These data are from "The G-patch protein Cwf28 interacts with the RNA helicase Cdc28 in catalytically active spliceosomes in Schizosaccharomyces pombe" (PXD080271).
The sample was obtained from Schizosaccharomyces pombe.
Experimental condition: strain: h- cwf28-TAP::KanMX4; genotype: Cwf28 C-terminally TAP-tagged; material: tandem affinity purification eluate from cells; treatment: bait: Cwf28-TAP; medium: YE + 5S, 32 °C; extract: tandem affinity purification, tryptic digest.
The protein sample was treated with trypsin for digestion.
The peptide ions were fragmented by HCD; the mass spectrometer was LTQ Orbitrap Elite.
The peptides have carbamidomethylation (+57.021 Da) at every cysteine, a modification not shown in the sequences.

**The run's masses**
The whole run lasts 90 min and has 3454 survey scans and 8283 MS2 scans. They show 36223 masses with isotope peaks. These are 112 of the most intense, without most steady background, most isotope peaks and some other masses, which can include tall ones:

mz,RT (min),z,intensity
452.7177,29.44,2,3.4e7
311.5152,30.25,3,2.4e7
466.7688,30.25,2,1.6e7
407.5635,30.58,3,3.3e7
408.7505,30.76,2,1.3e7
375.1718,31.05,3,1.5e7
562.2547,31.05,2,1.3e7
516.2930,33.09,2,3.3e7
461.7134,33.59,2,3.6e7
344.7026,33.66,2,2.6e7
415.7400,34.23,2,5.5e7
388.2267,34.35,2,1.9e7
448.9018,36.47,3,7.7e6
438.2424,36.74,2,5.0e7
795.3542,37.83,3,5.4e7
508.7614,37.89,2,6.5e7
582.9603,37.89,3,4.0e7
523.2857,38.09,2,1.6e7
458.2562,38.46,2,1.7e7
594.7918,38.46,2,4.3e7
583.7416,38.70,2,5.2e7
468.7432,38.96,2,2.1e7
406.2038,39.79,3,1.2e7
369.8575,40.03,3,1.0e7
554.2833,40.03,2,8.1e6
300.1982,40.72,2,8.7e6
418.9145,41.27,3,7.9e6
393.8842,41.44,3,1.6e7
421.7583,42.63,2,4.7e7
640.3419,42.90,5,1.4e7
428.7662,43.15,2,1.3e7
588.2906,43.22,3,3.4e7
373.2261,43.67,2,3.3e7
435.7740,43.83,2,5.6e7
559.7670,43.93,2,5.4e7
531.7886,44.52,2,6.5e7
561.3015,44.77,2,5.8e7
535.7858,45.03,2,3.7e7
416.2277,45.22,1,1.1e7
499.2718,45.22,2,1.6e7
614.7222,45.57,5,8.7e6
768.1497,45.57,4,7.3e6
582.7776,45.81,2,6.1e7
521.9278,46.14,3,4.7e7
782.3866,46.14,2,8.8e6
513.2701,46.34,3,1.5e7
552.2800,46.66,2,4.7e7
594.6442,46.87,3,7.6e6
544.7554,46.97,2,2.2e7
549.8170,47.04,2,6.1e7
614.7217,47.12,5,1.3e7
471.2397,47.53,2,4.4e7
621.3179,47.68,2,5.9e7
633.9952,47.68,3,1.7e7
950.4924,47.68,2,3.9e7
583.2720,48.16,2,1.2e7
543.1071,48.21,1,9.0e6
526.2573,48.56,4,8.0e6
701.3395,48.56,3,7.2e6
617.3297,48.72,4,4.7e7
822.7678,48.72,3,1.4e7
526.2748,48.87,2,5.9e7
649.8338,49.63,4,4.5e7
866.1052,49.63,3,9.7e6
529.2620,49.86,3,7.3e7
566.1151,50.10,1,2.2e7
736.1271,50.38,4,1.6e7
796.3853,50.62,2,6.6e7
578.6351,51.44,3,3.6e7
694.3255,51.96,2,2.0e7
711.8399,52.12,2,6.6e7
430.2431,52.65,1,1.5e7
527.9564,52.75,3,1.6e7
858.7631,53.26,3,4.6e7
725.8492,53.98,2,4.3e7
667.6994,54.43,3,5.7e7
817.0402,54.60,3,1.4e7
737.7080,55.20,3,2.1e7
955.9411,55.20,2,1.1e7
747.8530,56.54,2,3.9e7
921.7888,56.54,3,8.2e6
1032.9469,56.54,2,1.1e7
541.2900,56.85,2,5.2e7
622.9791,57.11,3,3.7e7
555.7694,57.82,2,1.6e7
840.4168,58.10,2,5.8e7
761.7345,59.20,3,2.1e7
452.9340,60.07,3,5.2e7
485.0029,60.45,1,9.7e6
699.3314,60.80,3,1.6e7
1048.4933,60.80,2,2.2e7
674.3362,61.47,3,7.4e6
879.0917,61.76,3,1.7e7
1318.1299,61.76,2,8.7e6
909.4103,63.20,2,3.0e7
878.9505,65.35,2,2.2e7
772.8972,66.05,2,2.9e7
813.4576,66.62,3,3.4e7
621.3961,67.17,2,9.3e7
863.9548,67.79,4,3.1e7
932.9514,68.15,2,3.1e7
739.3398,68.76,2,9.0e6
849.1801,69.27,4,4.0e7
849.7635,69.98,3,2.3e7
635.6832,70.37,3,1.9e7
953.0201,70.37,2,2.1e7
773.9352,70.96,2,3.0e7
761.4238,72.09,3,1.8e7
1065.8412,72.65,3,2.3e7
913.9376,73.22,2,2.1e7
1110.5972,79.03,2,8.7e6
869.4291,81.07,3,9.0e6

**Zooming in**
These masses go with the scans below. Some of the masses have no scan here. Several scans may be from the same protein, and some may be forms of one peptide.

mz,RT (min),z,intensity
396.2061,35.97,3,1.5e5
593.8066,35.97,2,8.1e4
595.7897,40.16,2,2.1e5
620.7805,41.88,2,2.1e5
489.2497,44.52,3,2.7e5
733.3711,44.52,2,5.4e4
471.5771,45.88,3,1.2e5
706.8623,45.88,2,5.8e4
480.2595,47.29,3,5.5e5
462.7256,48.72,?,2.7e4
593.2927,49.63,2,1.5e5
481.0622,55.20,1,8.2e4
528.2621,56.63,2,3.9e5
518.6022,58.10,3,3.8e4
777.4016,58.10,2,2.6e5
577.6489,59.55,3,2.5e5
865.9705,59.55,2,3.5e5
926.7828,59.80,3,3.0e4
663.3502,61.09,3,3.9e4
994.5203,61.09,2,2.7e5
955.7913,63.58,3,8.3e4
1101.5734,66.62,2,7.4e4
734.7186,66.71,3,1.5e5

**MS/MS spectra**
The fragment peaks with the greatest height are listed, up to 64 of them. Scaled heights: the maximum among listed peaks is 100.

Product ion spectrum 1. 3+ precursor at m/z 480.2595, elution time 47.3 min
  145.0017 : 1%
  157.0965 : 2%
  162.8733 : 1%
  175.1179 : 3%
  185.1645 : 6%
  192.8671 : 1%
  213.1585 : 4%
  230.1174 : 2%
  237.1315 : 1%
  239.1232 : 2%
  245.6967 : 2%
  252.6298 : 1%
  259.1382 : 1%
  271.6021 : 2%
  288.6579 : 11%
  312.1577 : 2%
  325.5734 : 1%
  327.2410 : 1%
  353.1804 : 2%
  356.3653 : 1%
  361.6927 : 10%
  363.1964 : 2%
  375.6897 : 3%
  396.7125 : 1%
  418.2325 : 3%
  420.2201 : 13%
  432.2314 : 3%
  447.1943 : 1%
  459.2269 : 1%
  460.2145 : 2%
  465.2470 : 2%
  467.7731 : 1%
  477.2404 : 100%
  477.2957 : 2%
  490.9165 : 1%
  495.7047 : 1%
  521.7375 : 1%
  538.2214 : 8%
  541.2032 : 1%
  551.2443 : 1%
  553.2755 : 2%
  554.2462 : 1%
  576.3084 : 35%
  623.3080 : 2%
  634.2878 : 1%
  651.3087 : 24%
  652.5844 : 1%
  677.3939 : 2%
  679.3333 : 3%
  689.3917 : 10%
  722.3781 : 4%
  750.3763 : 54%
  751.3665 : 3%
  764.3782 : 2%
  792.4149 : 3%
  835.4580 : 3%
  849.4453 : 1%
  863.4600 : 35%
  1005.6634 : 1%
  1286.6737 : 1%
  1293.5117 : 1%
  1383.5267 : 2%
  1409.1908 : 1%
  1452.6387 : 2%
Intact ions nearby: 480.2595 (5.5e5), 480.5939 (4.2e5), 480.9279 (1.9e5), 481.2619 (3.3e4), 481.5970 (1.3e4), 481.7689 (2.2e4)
Possible identities:
#1 ADVHDIVLVGGSTR 99%
Source protein: Ribosome-associated molecular chaperone sks2 (sks2, Q10284)
Peaks accounted for:
157.0965	int. VG
175.1179	y1+
185.1645	int. IV-CO
213.1585	int. IV
230.1174	y5-H2O++
237.1315	int. VH
239.1232	y5++
259.1382	y2-NH3+
288.6579	y6++
363.1964	y3+
375.6897	b7++
420.2201	y4+
432.2314	b8++
459.2269	y5-H2O+
460.2145	y5-NH3+
465.2470	int. VHDI
477.2404	y5+
538.2214	b5+
576.3084	y6+
651.3087	b6+
689.3917	y7+
722.3781	a7+
750.3763	b7+
863.4600	b8+

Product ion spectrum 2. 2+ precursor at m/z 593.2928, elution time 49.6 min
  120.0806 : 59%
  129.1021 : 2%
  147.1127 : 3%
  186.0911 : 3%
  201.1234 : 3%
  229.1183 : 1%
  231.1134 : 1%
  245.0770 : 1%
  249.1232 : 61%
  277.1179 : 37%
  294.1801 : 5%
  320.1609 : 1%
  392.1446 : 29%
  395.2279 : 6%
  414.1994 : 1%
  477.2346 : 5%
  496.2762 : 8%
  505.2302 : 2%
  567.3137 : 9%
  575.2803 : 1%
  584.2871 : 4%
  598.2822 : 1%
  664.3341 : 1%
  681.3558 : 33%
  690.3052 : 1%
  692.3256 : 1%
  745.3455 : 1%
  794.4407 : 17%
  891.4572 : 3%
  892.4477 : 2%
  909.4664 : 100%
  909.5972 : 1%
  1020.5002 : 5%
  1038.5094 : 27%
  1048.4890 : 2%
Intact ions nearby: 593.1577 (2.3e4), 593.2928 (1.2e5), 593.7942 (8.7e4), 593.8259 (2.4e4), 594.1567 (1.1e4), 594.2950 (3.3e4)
Possible identities:
#1 FEDINATTFK 99%
Source protein: Ribosome-associated molecular chaperone sks2 (sks2, Q10284)
Peaks accounted for:
120.0806	Imm-F
129.1021	y1-H2O+
147.1127	y1+
201.1234	int. DI-CO
229.1183	int. DI
245.0770	int. ED
249.1232	a2+
277.1179	b2+
294.1801	y2+
392.1446	b3+
395.2279	y3+
414.1994	int. DINA
477.2346	a4+
496.2762	y4+
505.2302	b4+
567.3137	y5+
584.2871	p-H2O++
664.3341	y6-NH3+
681.3558	y6+
690.3052	b6+
794.4407	y7+
891.4572	y8-H2O+
892.4477	y8-NH3+
909.4664	y8+
1020.5002	y9-H2O+
1038.5094	y9+

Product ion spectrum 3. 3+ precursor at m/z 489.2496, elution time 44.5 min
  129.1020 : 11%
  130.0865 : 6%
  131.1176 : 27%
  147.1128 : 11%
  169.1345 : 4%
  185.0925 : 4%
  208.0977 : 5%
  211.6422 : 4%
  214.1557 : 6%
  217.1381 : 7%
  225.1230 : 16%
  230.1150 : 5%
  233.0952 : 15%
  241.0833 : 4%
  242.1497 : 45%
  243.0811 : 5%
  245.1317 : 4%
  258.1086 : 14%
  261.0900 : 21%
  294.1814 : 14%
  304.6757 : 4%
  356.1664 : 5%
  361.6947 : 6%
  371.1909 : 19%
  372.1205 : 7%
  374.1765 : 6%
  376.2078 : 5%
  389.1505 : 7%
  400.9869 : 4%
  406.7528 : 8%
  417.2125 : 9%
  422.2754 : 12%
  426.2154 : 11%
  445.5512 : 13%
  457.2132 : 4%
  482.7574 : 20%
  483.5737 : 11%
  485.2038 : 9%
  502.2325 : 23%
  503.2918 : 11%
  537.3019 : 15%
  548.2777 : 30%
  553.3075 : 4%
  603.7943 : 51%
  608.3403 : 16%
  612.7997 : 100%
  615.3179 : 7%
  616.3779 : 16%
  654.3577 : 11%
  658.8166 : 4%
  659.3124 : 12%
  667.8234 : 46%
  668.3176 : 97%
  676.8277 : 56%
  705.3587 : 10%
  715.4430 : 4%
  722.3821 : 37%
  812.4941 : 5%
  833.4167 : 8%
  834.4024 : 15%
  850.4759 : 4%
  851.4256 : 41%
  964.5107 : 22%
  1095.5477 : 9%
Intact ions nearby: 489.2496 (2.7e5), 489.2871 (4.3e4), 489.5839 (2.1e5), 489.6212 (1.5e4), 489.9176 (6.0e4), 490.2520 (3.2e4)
Possible identities:
#1 IQEMIENADKFK 99%
Source protein: Ribosome-associated molecular chaperone sks2 (sks2, Q10284)
Peaks accounted for:
129.1020	y1-H2O+
130.0865	y1-NH3+
147.1128	y1+
211.6422	y3++
214.1557	a2+
217.1381	int. MI-CO
225.1230	b2-NH3+
230.1150	int. QE-CO
233.0952	int. EM-CO
242.1497	b2+
243.0811	int. EM-H2O
245.1317	int. MI
258.1086	int. QE
261.0900	int. EM
294.1814	y2+
304.6757	y5++
356.1664	int. EMI-H2O
361.6947	y6++
371.1909	b3+
374.1765	int. EMI
389.1505	int. QEM
417.2125	y7-H2O++
422.2754	y3+
426.2154	y7++
482.7574	y8++
483.5737	p-NH3+++
485.2038	b4-NH3+
502.2325	b4+
537.3019	y4+
548.2777	y9++
603.7943	y10-H2O++
608.3403	y5+
612.7997	y10++
615.3179	b5+
667.8234	y11-H2O++
668.3176	y11-NH3++
676.8277	y11++
705.3587	y6-NH3+
722.3821	y6+
833.4167	y7-H2O+
834.4024	y7-NH3+
851.4256	y7+
964.5107	y8+
1095.5477	y9+
Probable second peptide in the scan: GRLPETPVIVQTR/3 at m/z 489.29, with y4+ 503.2918, b5+ 553.3075, y5+ 616.3779, b6+ 654.3577, y6+ 715.4430, y7+ 812.4941, b8+ 850.4759

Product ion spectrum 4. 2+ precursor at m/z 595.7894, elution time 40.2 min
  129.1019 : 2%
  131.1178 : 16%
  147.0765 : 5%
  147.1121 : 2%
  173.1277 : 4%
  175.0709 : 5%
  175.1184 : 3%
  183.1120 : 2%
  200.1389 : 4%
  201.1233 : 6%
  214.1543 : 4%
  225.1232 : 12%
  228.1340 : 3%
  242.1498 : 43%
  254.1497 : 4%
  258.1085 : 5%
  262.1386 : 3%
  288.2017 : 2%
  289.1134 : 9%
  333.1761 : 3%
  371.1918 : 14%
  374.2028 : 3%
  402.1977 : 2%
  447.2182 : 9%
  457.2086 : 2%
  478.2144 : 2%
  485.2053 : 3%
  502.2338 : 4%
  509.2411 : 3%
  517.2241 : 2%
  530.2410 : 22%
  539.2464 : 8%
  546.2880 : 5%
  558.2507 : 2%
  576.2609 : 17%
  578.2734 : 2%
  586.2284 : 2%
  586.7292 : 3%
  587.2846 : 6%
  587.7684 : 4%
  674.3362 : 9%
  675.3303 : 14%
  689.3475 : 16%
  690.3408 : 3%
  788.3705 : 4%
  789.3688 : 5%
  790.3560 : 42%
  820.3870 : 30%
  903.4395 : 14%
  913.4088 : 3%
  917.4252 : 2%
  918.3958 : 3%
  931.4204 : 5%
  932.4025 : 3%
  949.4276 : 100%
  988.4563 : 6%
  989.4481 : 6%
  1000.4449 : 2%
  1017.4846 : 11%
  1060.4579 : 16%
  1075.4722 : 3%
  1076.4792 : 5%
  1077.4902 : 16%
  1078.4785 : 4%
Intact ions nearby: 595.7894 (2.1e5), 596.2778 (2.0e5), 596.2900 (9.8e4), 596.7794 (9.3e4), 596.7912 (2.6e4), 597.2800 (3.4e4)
Against scan 3, this peptide measures about 275.16 Da lighter. The peaks in common include that scan's b2+, b3+, b4+ and y1+. Shifted by that mass: scan 3's y4+ to 262.1386 (y2+ here), y5+ to 333.1761 (y3+ here), y6+ to 447.2182 (y4+ here), y7+ to 576.2609 (y5+ here), y8+ to 689.3475 (y6+ here).
Possible identities:
#1 IQEMIENADK 99%
Source protein: Ribosome-associated molecular chaperone sks2 (sks2, Q10284)
Peaks accounted for:
129.1019	y1-H2O+
147.1121	y1+
214.1543	a2+
225.1232	b2-NH3+
242.1498	b2+
258.1085	int. QE
262.1386	y2+
333.1761	y3+
371.1918	b3+
447.2182	y4+
485.2053	b4-NH3+
502.2338	b4+
530.2410	y9-H2O++
539.2464	y9++
558.2507	y5-H2O+
576.2609	y5+
689.3475	y6+
820.3870	y7+
931.4204	y8-H2O+
932.4025	y8-NH3+
949.4276	y8+
1060.4579	y9-NH3+
1077.4902	y9+
Probable second peptide in the scan: SSNLDEEELR/2 at m/z 596.28, with b2+ 175.0709, y1+ 175.1184, y2+ 288.2017, b3+ 289.1134, b4+ 402.1977, b5+ 517.2241, y4+ 546.2880, y5+ 675.3303, y6+ 790.3560, y7+ 903.4395, y8+ 1017.4846

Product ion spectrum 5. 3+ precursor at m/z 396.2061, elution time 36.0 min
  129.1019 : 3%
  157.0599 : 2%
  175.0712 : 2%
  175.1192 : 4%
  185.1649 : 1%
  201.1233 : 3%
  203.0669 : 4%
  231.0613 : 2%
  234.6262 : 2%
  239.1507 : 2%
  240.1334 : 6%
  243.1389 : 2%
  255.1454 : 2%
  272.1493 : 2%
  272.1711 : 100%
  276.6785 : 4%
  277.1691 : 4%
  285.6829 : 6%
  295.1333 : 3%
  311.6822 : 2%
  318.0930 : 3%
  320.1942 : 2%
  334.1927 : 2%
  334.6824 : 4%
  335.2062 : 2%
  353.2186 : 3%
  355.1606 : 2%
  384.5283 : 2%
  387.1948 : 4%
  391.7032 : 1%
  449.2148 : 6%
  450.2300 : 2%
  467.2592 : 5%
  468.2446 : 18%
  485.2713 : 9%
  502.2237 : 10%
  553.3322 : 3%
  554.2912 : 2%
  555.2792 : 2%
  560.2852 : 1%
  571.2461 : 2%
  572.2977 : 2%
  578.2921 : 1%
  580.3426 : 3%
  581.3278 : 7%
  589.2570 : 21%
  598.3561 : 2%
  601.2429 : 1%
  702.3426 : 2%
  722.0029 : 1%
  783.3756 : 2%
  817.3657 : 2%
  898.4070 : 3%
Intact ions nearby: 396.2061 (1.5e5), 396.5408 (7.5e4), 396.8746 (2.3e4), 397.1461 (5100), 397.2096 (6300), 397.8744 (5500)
Possible identities:
#1 QKIDISDDPR 99%
Source protein: Ribosome-associated molecular chaperone sks2 (sks2, Q10284)
Peaks accounted for:
175.0712	int. SD-CO
175.1192	y1+
201.1233	int. IS
203.0669	int. SD
231.0613	int. DD
234.6262	b4-NH3++
239.1507	b2-H2O+
240.1334	b2-NH3+
243.1389	b4++
255.1454	y2-NH3+
272.1711	y2+
295.1333	y5++
318.0930	int. SDD
334.1927	b6-H2O++
334.6824	b6-NH3++
353.2186	b3-NH3+
387.1948	y3+
391.7032	b7-H2O++
449.2148	b8-H2O++
467.2592	b4-H2O+
468.2446	b4-NH3+
485.2713	b4+
502.2237	y4+
571.2461	y5-H2O+
580.3426	b5-H2O+
581.3278	b5-NH3+
589.2570	y5+
598.3561	b5+
702.3426	y6+
783.3756	b7-NH3+
817.3657	y7+
898.4070	b8-NH3+

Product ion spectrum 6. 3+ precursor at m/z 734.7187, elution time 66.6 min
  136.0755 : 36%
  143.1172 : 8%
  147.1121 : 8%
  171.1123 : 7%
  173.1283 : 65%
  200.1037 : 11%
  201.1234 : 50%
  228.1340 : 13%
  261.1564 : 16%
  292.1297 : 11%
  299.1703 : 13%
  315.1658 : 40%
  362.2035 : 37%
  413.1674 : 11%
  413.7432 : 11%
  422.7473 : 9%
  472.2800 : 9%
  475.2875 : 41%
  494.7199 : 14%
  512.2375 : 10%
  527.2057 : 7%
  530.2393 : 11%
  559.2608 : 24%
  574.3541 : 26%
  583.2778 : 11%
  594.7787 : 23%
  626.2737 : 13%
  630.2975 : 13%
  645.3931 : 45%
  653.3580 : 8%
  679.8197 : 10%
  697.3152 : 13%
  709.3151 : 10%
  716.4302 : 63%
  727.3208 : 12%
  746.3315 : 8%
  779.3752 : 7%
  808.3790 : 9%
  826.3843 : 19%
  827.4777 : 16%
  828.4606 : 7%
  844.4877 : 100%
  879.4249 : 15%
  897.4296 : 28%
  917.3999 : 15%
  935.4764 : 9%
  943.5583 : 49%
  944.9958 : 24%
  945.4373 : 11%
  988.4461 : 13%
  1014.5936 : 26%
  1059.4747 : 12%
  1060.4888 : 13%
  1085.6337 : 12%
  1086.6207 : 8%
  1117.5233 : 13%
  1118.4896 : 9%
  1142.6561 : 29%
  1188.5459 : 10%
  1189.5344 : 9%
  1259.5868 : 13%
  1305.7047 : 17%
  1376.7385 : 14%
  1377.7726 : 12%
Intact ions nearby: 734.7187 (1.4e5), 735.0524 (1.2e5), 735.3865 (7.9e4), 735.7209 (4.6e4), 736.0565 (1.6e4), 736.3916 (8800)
Possible identities:
#1 SINPDEAVAYGAAVQAAVLTNK 99%
Source protein: Ribosome-associated molecular chaperone sks2 (sks2, Q10284)
Peaks accounted for:
136.0755	Imm-Y
143.1172	int. AV-CO
147.1121	y1+
171.1123	int. AV
173.1283	a2+
200.1037	int. QA
201.1234	b2+
228.1340	int. IN
261.1564	y2+
292.1297	int. AYG
299.1703	int. AVQ
315.1658	b3+
362.2035	y3+
413.1674	int. PDEA
413.7432	y8-H2O++
422.7473	y8++
472.2800	y9++
475.2875	y4+
512.2375	int. PDEAV
574.3541	y5+
645.3931	y6+
653.3580	y13++
709.3151	b7-H2O+
716.4302	y7+
727.3208	b7+
808.3790	b8-H2O+
826.3843	b8+
844.4877	y8+
879.4249	b9-H2O+
897.4296	b9+
935.4764	y19-H2O++
943.5583	y9+
1014.5936	y10+
1060.4888	b10+
1085.6337	y11+
1117.5233	b11+
1142.6561	y12+
1188.5459	b12+
1259.5868	b13+
1305.7047	y13+
1376.7385	y14+

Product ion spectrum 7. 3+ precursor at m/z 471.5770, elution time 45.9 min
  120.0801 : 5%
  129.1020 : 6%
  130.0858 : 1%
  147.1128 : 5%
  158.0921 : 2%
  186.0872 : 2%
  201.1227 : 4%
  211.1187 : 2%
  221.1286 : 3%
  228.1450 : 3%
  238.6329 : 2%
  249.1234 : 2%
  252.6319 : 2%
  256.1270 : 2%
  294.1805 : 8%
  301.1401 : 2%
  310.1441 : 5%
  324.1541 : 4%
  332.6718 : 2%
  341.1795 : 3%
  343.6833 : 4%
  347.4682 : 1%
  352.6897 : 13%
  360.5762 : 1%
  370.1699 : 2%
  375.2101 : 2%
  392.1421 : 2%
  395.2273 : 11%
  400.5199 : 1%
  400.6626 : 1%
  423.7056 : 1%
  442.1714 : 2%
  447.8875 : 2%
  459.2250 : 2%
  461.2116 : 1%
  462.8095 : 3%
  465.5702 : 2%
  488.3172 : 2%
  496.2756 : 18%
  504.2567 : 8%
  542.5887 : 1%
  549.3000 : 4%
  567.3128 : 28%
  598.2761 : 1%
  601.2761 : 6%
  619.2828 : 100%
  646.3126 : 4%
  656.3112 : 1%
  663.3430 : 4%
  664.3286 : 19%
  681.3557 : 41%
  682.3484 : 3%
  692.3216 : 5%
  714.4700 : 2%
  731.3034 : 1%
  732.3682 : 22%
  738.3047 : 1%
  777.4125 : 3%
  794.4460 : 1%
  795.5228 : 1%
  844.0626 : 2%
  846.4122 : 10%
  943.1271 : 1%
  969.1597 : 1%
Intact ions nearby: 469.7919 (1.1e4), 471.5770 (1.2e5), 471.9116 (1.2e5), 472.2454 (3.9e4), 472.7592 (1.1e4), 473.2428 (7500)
Relative to scan 2, the neutral mass is about 227.14 Da heavier. Shared peaks include that scan's y1+, y2+, y3+, y4+, y5+, y6+ and y7+. Shifted by that mass: that scan's b2+ to 504.2567 (b4+ here), b3+ to 619.2828 (b5+ here), b4+ to 732.3682 (b6+ here).
Possible identities:
#1 ARFEDINATTFK 99%
Source protein: Ribosome-associated molecular chaperone sks2 (sks2, Q10284)
Peaks accounted for:
120.0801	Imm-F
129.1020	y1-H2O+
130.0858	y1-NH3+
147.1128	y1+
158.0921	int. NA-CO
186.0872	int. NA
211.1187	b2-NH3+
221.1286	int. TF-CO
228.1450	b2+
249.1234	int. TF
252.6319	b4++
294.1805	y2+
301.1401	b5-H2O++
310.1441	b5++
332.6718	y6-NH3++
341.1795	y6++
375.2101	b3+
392.1421	int. FED
395.2273	y3+
423.7056	b7++
459.2250	b8++
465.5702	p-H2O+++
496.2756	y4+
504.2567	b4+
549.3000	y5-H2O+
567.3128	y5+
601.2761	b5-H2O+
619.2828	b5+
663.3430	y6-H2O+
664.3286	y6-NH3+
681.3557	y6+
732.3682	b6+
777.4125	y7-NH3+
794.4460	y7+
846.4122	b7+

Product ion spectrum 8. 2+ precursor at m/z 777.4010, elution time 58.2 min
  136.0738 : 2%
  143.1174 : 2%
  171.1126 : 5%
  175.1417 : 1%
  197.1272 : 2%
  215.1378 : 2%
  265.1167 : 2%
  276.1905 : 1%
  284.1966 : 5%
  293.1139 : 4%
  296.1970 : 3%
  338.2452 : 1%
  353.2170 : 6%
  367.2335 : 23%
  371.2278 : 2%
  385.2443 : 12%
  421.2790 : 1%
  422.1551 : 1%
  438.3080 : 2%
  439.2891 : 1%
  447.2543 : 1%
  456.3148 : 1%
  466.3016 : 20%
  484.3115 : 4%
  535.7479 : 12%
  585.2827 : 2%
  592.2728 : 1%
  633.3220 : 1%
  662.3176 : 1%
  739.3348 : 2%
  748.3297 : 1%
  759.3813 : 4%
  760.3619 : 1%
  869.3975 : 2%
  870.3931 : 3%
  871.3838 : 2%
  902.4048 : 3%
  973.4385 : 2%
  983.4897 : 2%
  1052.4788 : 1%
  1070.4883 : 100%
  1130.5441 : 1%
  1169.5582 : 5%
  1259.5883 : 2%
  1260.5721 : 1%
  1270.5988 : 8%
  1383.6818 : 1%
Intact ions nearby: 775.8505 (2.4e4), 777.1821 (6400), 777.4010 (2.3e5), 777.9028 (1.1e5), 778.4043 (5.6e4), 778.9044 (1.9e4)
Possible identities:
#1 AVITVPAYFSDSQR 99%
Source protein: Ribosome-associated molecular chaperone sks2 (sks2, Q10284)
Peaks accounted for:
136.0738	Imm-Y
143.1174	a2+
171.1126	b2+
197.1272	int. VP
215.1378	int. IT
284.1966	b3+
367.2335	b4-H2O+
385.2443	b4+
456.3148	a5+
466.3016	b5-H2O+
484.3115	b5+
535.7479	y9++
585.2827	y10++
592.2728	y5+
739.3348	y6+
902.4048	y7+
973.4385	y8+
1052.4788	y9-H2O+
1070.4883	y9+
1169.5582	y10+
1270.5988	y11+
1383.6818	y12+

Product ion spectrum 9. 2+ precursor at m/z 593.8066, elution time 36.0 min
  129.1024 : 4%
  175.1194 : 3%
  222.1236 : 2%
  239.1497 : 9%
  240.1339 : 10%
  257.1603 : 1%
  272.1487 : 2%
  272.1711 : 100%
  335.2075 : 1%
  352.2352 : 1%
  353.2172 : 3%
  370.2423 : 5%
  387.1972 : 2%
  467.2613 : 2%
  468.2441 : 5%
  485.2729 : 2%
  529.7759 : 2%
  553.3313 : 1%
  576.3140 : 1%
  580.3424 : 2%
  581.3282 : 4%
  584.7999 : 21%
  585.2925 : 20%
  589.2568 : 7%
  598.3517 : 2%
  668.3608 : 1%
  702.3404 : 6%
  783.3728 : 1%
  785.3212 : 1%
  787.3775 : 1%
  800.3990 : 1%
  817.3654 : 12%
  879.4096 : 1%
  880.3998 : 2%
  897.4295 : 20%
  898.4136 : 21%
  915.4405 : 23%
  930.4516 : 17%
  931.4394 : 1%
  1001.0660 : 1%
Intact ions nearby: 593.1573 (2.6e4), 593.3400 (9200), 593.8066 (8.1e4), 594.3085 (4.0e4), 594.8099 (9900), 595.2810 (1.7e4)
Same neutral mass as scan 5, at another charge and at about the same time. The peaks in common include scan 5's b4+, b5+, y1+, y2+, y3+, y5+, y6+ and y7+.
Possible identities:
#1 QKIDISDDPR 99%
Source protein: Ribosome-associated molecular chaperone sks2 (sks2, Q10284)
Peaks accounted for:
175.1194	y1+
239.1497	b2-H2O+
240.1339	b2-NH3+
257.1603	b2+
272.1711	y2+
352.2352	b3-H2O+
353.2172	b3-NH3+
370.2423	b3+
387.1972	y3+
467.2613	b4-H2O+
468.2441	b4-NH3+
485.2729	b4+
529.7759	y9++
580.3424	b5-H2O+
581.3282	b5-NH3+
584.7999	p-H2O++
585.2925	p-NH3++
589.2568	y5+
598.3517	b5+
668.3608	b6-NH3+
702.3404	y6+
817.3654	y7+
897.4295	b8-H2O+
898.4136	b8-NH3+
915.4405	b8+
930.4516	y8+

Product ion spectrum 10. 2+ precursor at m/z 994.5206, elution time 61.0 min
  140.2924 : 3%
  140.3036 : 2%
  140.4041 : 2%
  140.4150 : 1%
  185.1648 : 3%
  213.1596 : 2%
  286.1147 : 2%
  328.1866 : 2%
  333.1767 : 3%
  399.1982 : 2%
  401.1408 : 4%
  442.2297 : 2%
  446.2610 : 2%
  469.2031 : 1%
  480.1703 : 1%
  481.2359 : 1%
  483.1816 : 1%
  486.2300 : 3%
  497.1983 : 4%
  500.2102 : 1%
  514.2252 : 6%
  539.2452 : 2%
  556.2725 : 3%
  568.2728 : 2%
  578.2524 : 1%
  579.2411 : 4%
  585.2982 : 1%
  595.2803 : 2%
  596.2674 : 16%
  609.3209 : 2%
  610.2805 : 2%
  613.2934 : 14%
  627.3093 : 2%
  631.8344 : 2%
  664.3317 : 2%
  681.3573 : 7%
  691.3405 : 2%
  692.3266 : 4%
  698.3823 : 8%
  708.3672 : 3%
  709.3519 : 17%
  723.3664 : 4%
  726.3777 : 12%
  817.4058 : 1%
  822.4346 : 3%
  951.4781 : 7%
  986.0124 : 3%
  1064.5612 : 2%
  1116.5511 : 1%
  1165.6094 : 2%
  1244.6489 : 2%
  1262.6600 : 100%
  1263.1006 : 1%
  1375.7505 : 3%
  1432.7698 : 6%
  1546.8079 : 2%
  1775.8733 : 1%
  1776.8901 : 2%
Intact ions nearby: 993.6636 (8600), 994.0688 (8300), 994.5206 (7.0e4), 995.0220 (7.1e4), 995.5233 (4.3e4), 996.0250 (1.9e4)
Possible identities:
#1 VIDNNGIPTIEVNYLGEK 99%
Source protein: Ribosome-associated molecular chaperone sks2 (sks2, Q10284)
Peaks accounted for:
185.1648	a2+
213.1596	b2+
286.1147	int. NNG
328.1866	b3+
333.1767	y3+
399.1982	int. NNGI
401.1408	int. DNNG
442.2297	b4+
446.2610	y4+
539.2452	b5-NH3+
556.2725	b5+
585.2982	a6+
595.2803	b6-H2O+
596.2674	b6-NH3+
609.3209	y5+
613.2934	b6+
631.8344	y11++
698.3823	a7+
708.3672	b7-H2O+
709.3519	b7-NH3+
723.3664	y6+
726.3777	b7+
822.4346	y7+
951.4781	y8+
986.0124	p-NH3++
1064.5612	y9+
1165.6094	y10+
1244.6489	y11-H2O+
1262.6600	y11+
1375.7505	y12+
1432.7698	y13+
1546.8079	y14+
1775.8733	y16+
1776.8901	y16+ iso1

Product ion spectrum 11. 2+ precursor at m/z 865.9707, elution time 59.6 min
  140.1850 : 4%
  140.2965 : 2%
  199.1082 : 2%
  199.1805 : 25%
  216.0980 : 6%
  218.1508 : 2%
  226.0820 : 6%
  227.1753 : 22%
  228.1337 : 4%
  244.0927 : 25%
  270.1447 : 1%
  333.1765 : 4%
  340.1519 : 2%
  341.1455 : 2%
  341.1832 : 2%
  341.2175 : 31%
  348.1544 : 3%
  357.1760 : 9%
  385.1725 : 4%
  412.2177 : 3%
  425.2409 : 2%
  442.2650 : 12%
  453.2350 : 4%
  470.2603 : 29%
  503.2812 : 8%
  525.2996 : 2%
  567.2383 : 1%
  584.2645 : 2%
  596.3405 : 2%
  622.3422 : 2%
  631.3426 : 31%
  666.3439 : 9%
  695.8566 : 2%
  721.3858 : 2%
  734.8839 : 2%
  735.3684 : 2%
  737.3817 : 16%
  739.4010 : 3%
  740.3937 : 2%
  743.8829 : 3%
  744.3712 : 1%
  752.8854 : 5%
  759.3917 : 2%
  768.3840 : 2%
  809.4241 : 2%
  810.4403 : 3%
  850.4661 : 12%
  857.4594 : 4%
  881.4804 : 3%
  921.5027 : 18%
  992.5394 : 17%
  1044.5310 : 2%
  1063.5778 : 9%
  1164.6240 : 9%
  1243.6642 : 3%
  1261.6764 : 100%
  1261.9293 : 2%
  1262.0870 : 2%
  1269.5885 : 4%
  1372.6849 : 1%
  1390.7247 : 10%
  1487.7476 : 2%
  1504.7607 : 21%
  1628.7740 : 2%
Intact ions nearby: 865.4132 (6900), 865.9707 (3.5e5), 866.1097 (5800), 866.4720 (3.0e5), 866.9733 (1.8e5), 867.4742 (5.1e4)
Possible identities:
#1 IINEPTAAAIAYGLDAK 99%
Source protein: Ribosome-associated molecular chaperone sks2 (sks2, Q10284)
Peaks accounted for:
199.1082	int. PT
199.1805	a2+
216.0980	int. NE-CO
218.1508	y2+
226.0820	int. NE-H2O
227.1753	b2+
228.1337	int. IN
244.0927	int. NE
270.1447	int. PTA
333.1765	y3+
341.1455	int. NEP
341.1832	int. PTAA
341.2175	b3+
357.1760	int. INE
412.2177	int. PTAAA
442.2650	a4+
453.2350	b4-NH3+
470.2603	b4+
503.2812	y5+
525.2996	int. PTAAAI
622.3422	y13-H2O++
631.3426	y13++
666.3439	y6+
695.8566	y14++
721.3858	b7-H2O+
737.3817	y7+
739.4010	b7+
743.8829	y15-H2O++
744.3712	y15-NH3++
752.8854	y15++
809.4241	y16++
810.4403	b8+
850.4661	y8+
857.4594	p-NH3++
921.5027	y9+
992.5394	y10+
1063.5778	y11+
1164.6240	y12+
1243.6642	y13-H2O+
1261.6764	y13+
1390.7247	y14+
1487.7476	y15-NH3+
1504.7607	y15+

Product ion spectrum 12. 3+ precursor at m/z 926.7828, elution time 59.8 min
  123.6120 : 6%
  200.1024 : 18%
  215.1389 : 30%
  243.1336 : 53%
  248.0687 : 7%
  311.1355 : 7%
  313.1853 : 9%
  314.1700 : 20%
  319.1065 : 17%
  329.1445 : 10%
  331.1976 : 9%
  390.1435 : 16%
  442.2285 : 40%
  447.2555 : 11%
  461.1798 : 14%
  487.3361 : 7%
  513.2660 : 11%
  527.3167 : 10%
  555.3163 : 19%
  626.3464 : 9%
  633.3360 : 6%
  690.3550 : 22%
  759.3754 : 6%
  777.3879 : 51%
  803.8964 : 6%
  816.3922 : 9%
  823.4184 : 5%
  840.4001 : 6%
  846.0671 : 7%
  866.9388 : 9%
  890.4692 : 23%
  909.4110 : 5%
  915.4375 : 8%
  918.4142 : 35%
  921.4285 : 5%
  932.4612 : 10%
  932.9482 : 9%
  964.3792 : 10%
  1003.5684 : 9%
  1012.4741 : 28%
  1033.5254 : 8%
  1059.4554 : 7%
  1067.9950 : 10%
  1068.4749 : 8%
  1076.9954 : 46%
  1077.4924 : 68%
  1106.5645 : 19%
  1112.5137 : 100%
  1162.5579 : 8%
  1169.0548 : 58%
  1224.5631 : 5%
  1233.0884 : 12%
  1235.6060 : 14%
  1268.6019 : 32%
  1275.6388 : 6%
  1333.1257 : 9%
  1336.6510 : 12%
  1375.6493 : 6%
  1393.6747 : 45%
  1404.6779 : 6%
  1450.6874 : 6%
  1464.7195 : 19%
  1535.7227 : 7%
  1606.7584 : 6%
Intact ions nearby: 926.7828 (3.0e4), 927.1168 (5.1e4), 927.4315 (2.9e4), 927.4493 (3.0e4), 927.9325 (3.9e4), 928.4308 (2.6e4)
Possible identities:
#1 IEAQLAECMSQLELEDTNTDALRK 99%
Source protein: Ribosome-associated molecular chaperone sks2 (sks2, Q10284)
Peaks accounted for:
200.1024	int. AQ
215.1389	a2+
243.1336	b2+
311.1355	int. EAQ-H2O
313.1853	int. AQL
314.1700	b3+
329.1445	int. EAQ
442.2285	b4+
487.3361	y4+
527.3167	a5+
555.3163	b5+
626.3464	b6+
823.4184	y14++
846.0671	y22+++
866.9388	y15++
932.4612	y16++
1012.4741	y17++
1033.5254	y9+
1067.9950	y18-H2O++
1068.4749	y18-NH3++
1076.9954	y18++
1077.4924	y18++ iso1
1112.5137	y19++
1162.5579	y10+
1169.0548	y20++
1224.5631	y21-NH3++
1233.0884	y21++
1268.6019	y22++
1275.6388	y11+
1333.1257	y23++

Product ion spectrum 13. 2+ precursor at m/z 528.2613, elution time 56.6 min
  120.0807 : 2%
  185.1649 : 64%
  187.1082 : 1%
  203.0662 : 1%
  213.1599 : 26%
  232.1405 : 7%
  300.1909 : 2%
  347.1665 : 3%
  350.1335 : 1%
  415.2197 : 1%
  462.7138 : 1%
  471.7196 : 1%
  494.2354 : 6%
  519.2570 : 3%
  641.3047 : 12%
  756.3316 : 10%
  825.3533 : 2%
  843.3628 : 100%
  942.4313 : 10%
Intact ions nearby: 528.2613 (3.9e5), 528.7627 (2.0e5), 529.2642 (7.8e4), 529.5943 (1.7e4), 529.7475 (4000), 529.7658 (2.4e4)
Possible identities:
#1 LVSDFFDGR 99%
Source protein: Ribosome-associated molecular chaperone sks2 (sks2, Q10284)
Peaks accounted for:
120.0807	Imm-F
185.1649	a2+
187.1082	int. VS
203.0662	int. SD
213.1599	b2+
232.1405	y2+
300.1909	b3+
347.1665	y3+
350.1335	int. SDF
415.2197	b4+
462.7138	y8-H2O++
471.7196	y8++
494.2354	y4+
519.2570	p-H2O++
641.3047	y5+
756.3316	y6+
825.3533	y7-H2O+
843.3628	y7+
942.4313	y8+

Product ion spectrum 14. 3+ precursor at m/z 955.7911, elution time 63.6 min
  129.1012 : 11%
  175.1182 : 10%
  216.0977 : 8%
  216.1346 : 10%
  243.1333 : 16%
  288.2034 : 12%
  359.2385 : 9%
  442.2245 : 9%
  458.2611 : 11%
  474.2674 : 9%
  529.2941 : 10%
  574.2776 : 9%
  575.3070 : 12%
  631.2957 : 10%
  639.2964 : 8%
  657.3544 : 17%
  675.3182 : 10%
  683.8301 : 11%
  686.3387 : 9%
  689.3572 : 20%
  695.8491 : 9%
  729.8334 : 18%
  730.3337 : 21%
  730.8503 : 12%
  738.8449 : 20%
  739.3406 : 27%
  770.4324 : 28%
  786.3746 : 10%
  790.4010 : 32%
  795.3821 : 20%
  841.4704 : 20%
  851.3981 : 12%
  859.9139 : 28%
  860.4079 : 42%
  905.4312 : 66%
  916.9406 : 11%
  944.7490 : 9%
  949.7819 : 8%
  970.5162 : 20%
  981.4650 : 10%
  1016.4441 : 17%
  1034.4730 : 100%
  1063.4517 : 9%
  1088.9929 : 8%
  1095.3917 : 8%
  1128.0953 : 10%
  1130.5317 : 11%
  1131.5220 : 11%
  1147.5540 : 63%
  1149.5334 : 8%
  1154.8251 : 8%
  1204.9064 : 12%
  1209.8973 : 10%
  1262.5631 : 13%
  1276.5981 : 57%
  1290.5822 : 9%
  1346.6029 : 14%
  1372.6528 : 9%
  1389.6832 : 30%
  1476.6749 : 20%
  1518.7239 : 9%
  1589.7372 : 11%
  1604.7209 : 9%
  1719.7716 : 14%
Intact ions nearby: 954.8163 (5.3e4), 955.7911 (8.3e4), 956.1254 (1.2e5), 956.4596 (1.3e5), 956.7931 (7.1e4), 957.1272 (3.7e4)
Possible identities:
#1 SKIEAQLAECMSQLELEDTNTDALR 99%
Source protein: Ribosome-associated molecular chaperone sks2 (sks2, Q10284)
Peaks accounted for:
175.1182	y1+
216.0977	int. SQ
216.1346	b2+
243.1333	int. IE
288.2034	y2+
359.2385	y3+
442.2245	int. IEAQ
458.2611	b4+
474.2674	y4+
529.2941	b5+
574.2776	y10++
575.3070	y5+
631.2957	b11++
657.3544	b6+
686.3387	y12-H2O++
689.3572	y6+
729.8334	b13-H2O++
730.3337	b13-NH3++
738.8449	b13++
739.3406	b13++ iso1
770.4324	b7+
786.3746	b14-H2O++
790.4010	y7+
795.3821	b14++
841.4704	b8+
851.3981	b15-NH3++
859.9139	b15++
860.4079	b15++ iso1
905.4312	y8+
949.7819	p-H2O+++
970.5162	b9+
1016.4441	y9-H2O+
1034.4730	y9+
1088.9929	b19++
1130.5317	b10+
1147.5540	y10+
1276.5981	y11+
1372.6528	y12-NH3+
1389.6832	y12+
1476.6749	b13+
1589.7372	b14+

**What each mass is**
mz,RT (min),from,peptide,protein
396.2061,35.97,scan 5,QKIDISDDPR,sks2
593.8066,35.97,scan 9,QKIDISDDPR,sks2
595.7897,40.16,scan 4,IQEMIENADK,sks2
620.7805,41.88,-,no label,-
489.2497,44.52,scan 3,IQEMIENADKFK,sks2
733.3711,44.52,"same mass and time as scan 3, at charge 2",IQEMIENADKFK,sks2
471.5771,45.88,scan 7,ARFEDINATTFK,sks2
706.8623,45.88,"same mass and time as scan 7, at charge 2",ARFEDINATTFK,sks2
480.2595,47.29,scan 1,ADVHDIVLVGGSTR,sks2
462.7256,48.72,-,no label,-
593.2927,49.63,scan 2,FEDINATTFK,sks2
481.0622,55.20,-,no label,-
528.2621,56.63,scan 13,LVSDFFDGR,sks2
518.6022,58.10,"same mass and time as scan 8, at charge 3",AVITVPAYFSDSQR,sks2
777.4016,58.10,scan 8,AVITVPAYFSDSQR,sks2
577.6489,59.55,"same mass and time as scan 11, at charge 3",IINEPTAAAIAYGLDAK,sks2
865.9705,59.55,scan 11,IINEPTAAAIAYGLDAK,sks2
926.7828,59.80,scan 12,IEAQLAECMSQLELEDTNTDALRK,sks2
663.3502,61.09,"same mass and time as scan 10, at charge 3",VIDNNGIPTIEVNYLGEK,sks2
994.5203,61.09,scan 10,VIDNNGIPTIEVNYLGEK,sks2
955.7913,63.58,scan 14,SKIEAQLAECMSQLELEDTNTDALR,sks2
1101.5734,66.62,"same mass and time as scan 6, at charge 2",SINPDEAVAYGAAVQAAVLTNK,sks2
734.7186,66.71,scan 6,SINPDEAVAYGAAVQAAVLTNK,sks2

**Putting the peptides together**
- Scans 1, 2, 3, 4, 5, 6, 7, 8, 9, 10, 11, 12, 13 and 14: 13 peptides of Ribosome-associated molecular chaperone sks2 (sks2, Q10284). These scans cover residues 96-113, 144-157, 174-190, 251-260, 302-313, 331-344, 351-359, 364-385, 518-529 and 571-596 of its 613 residues.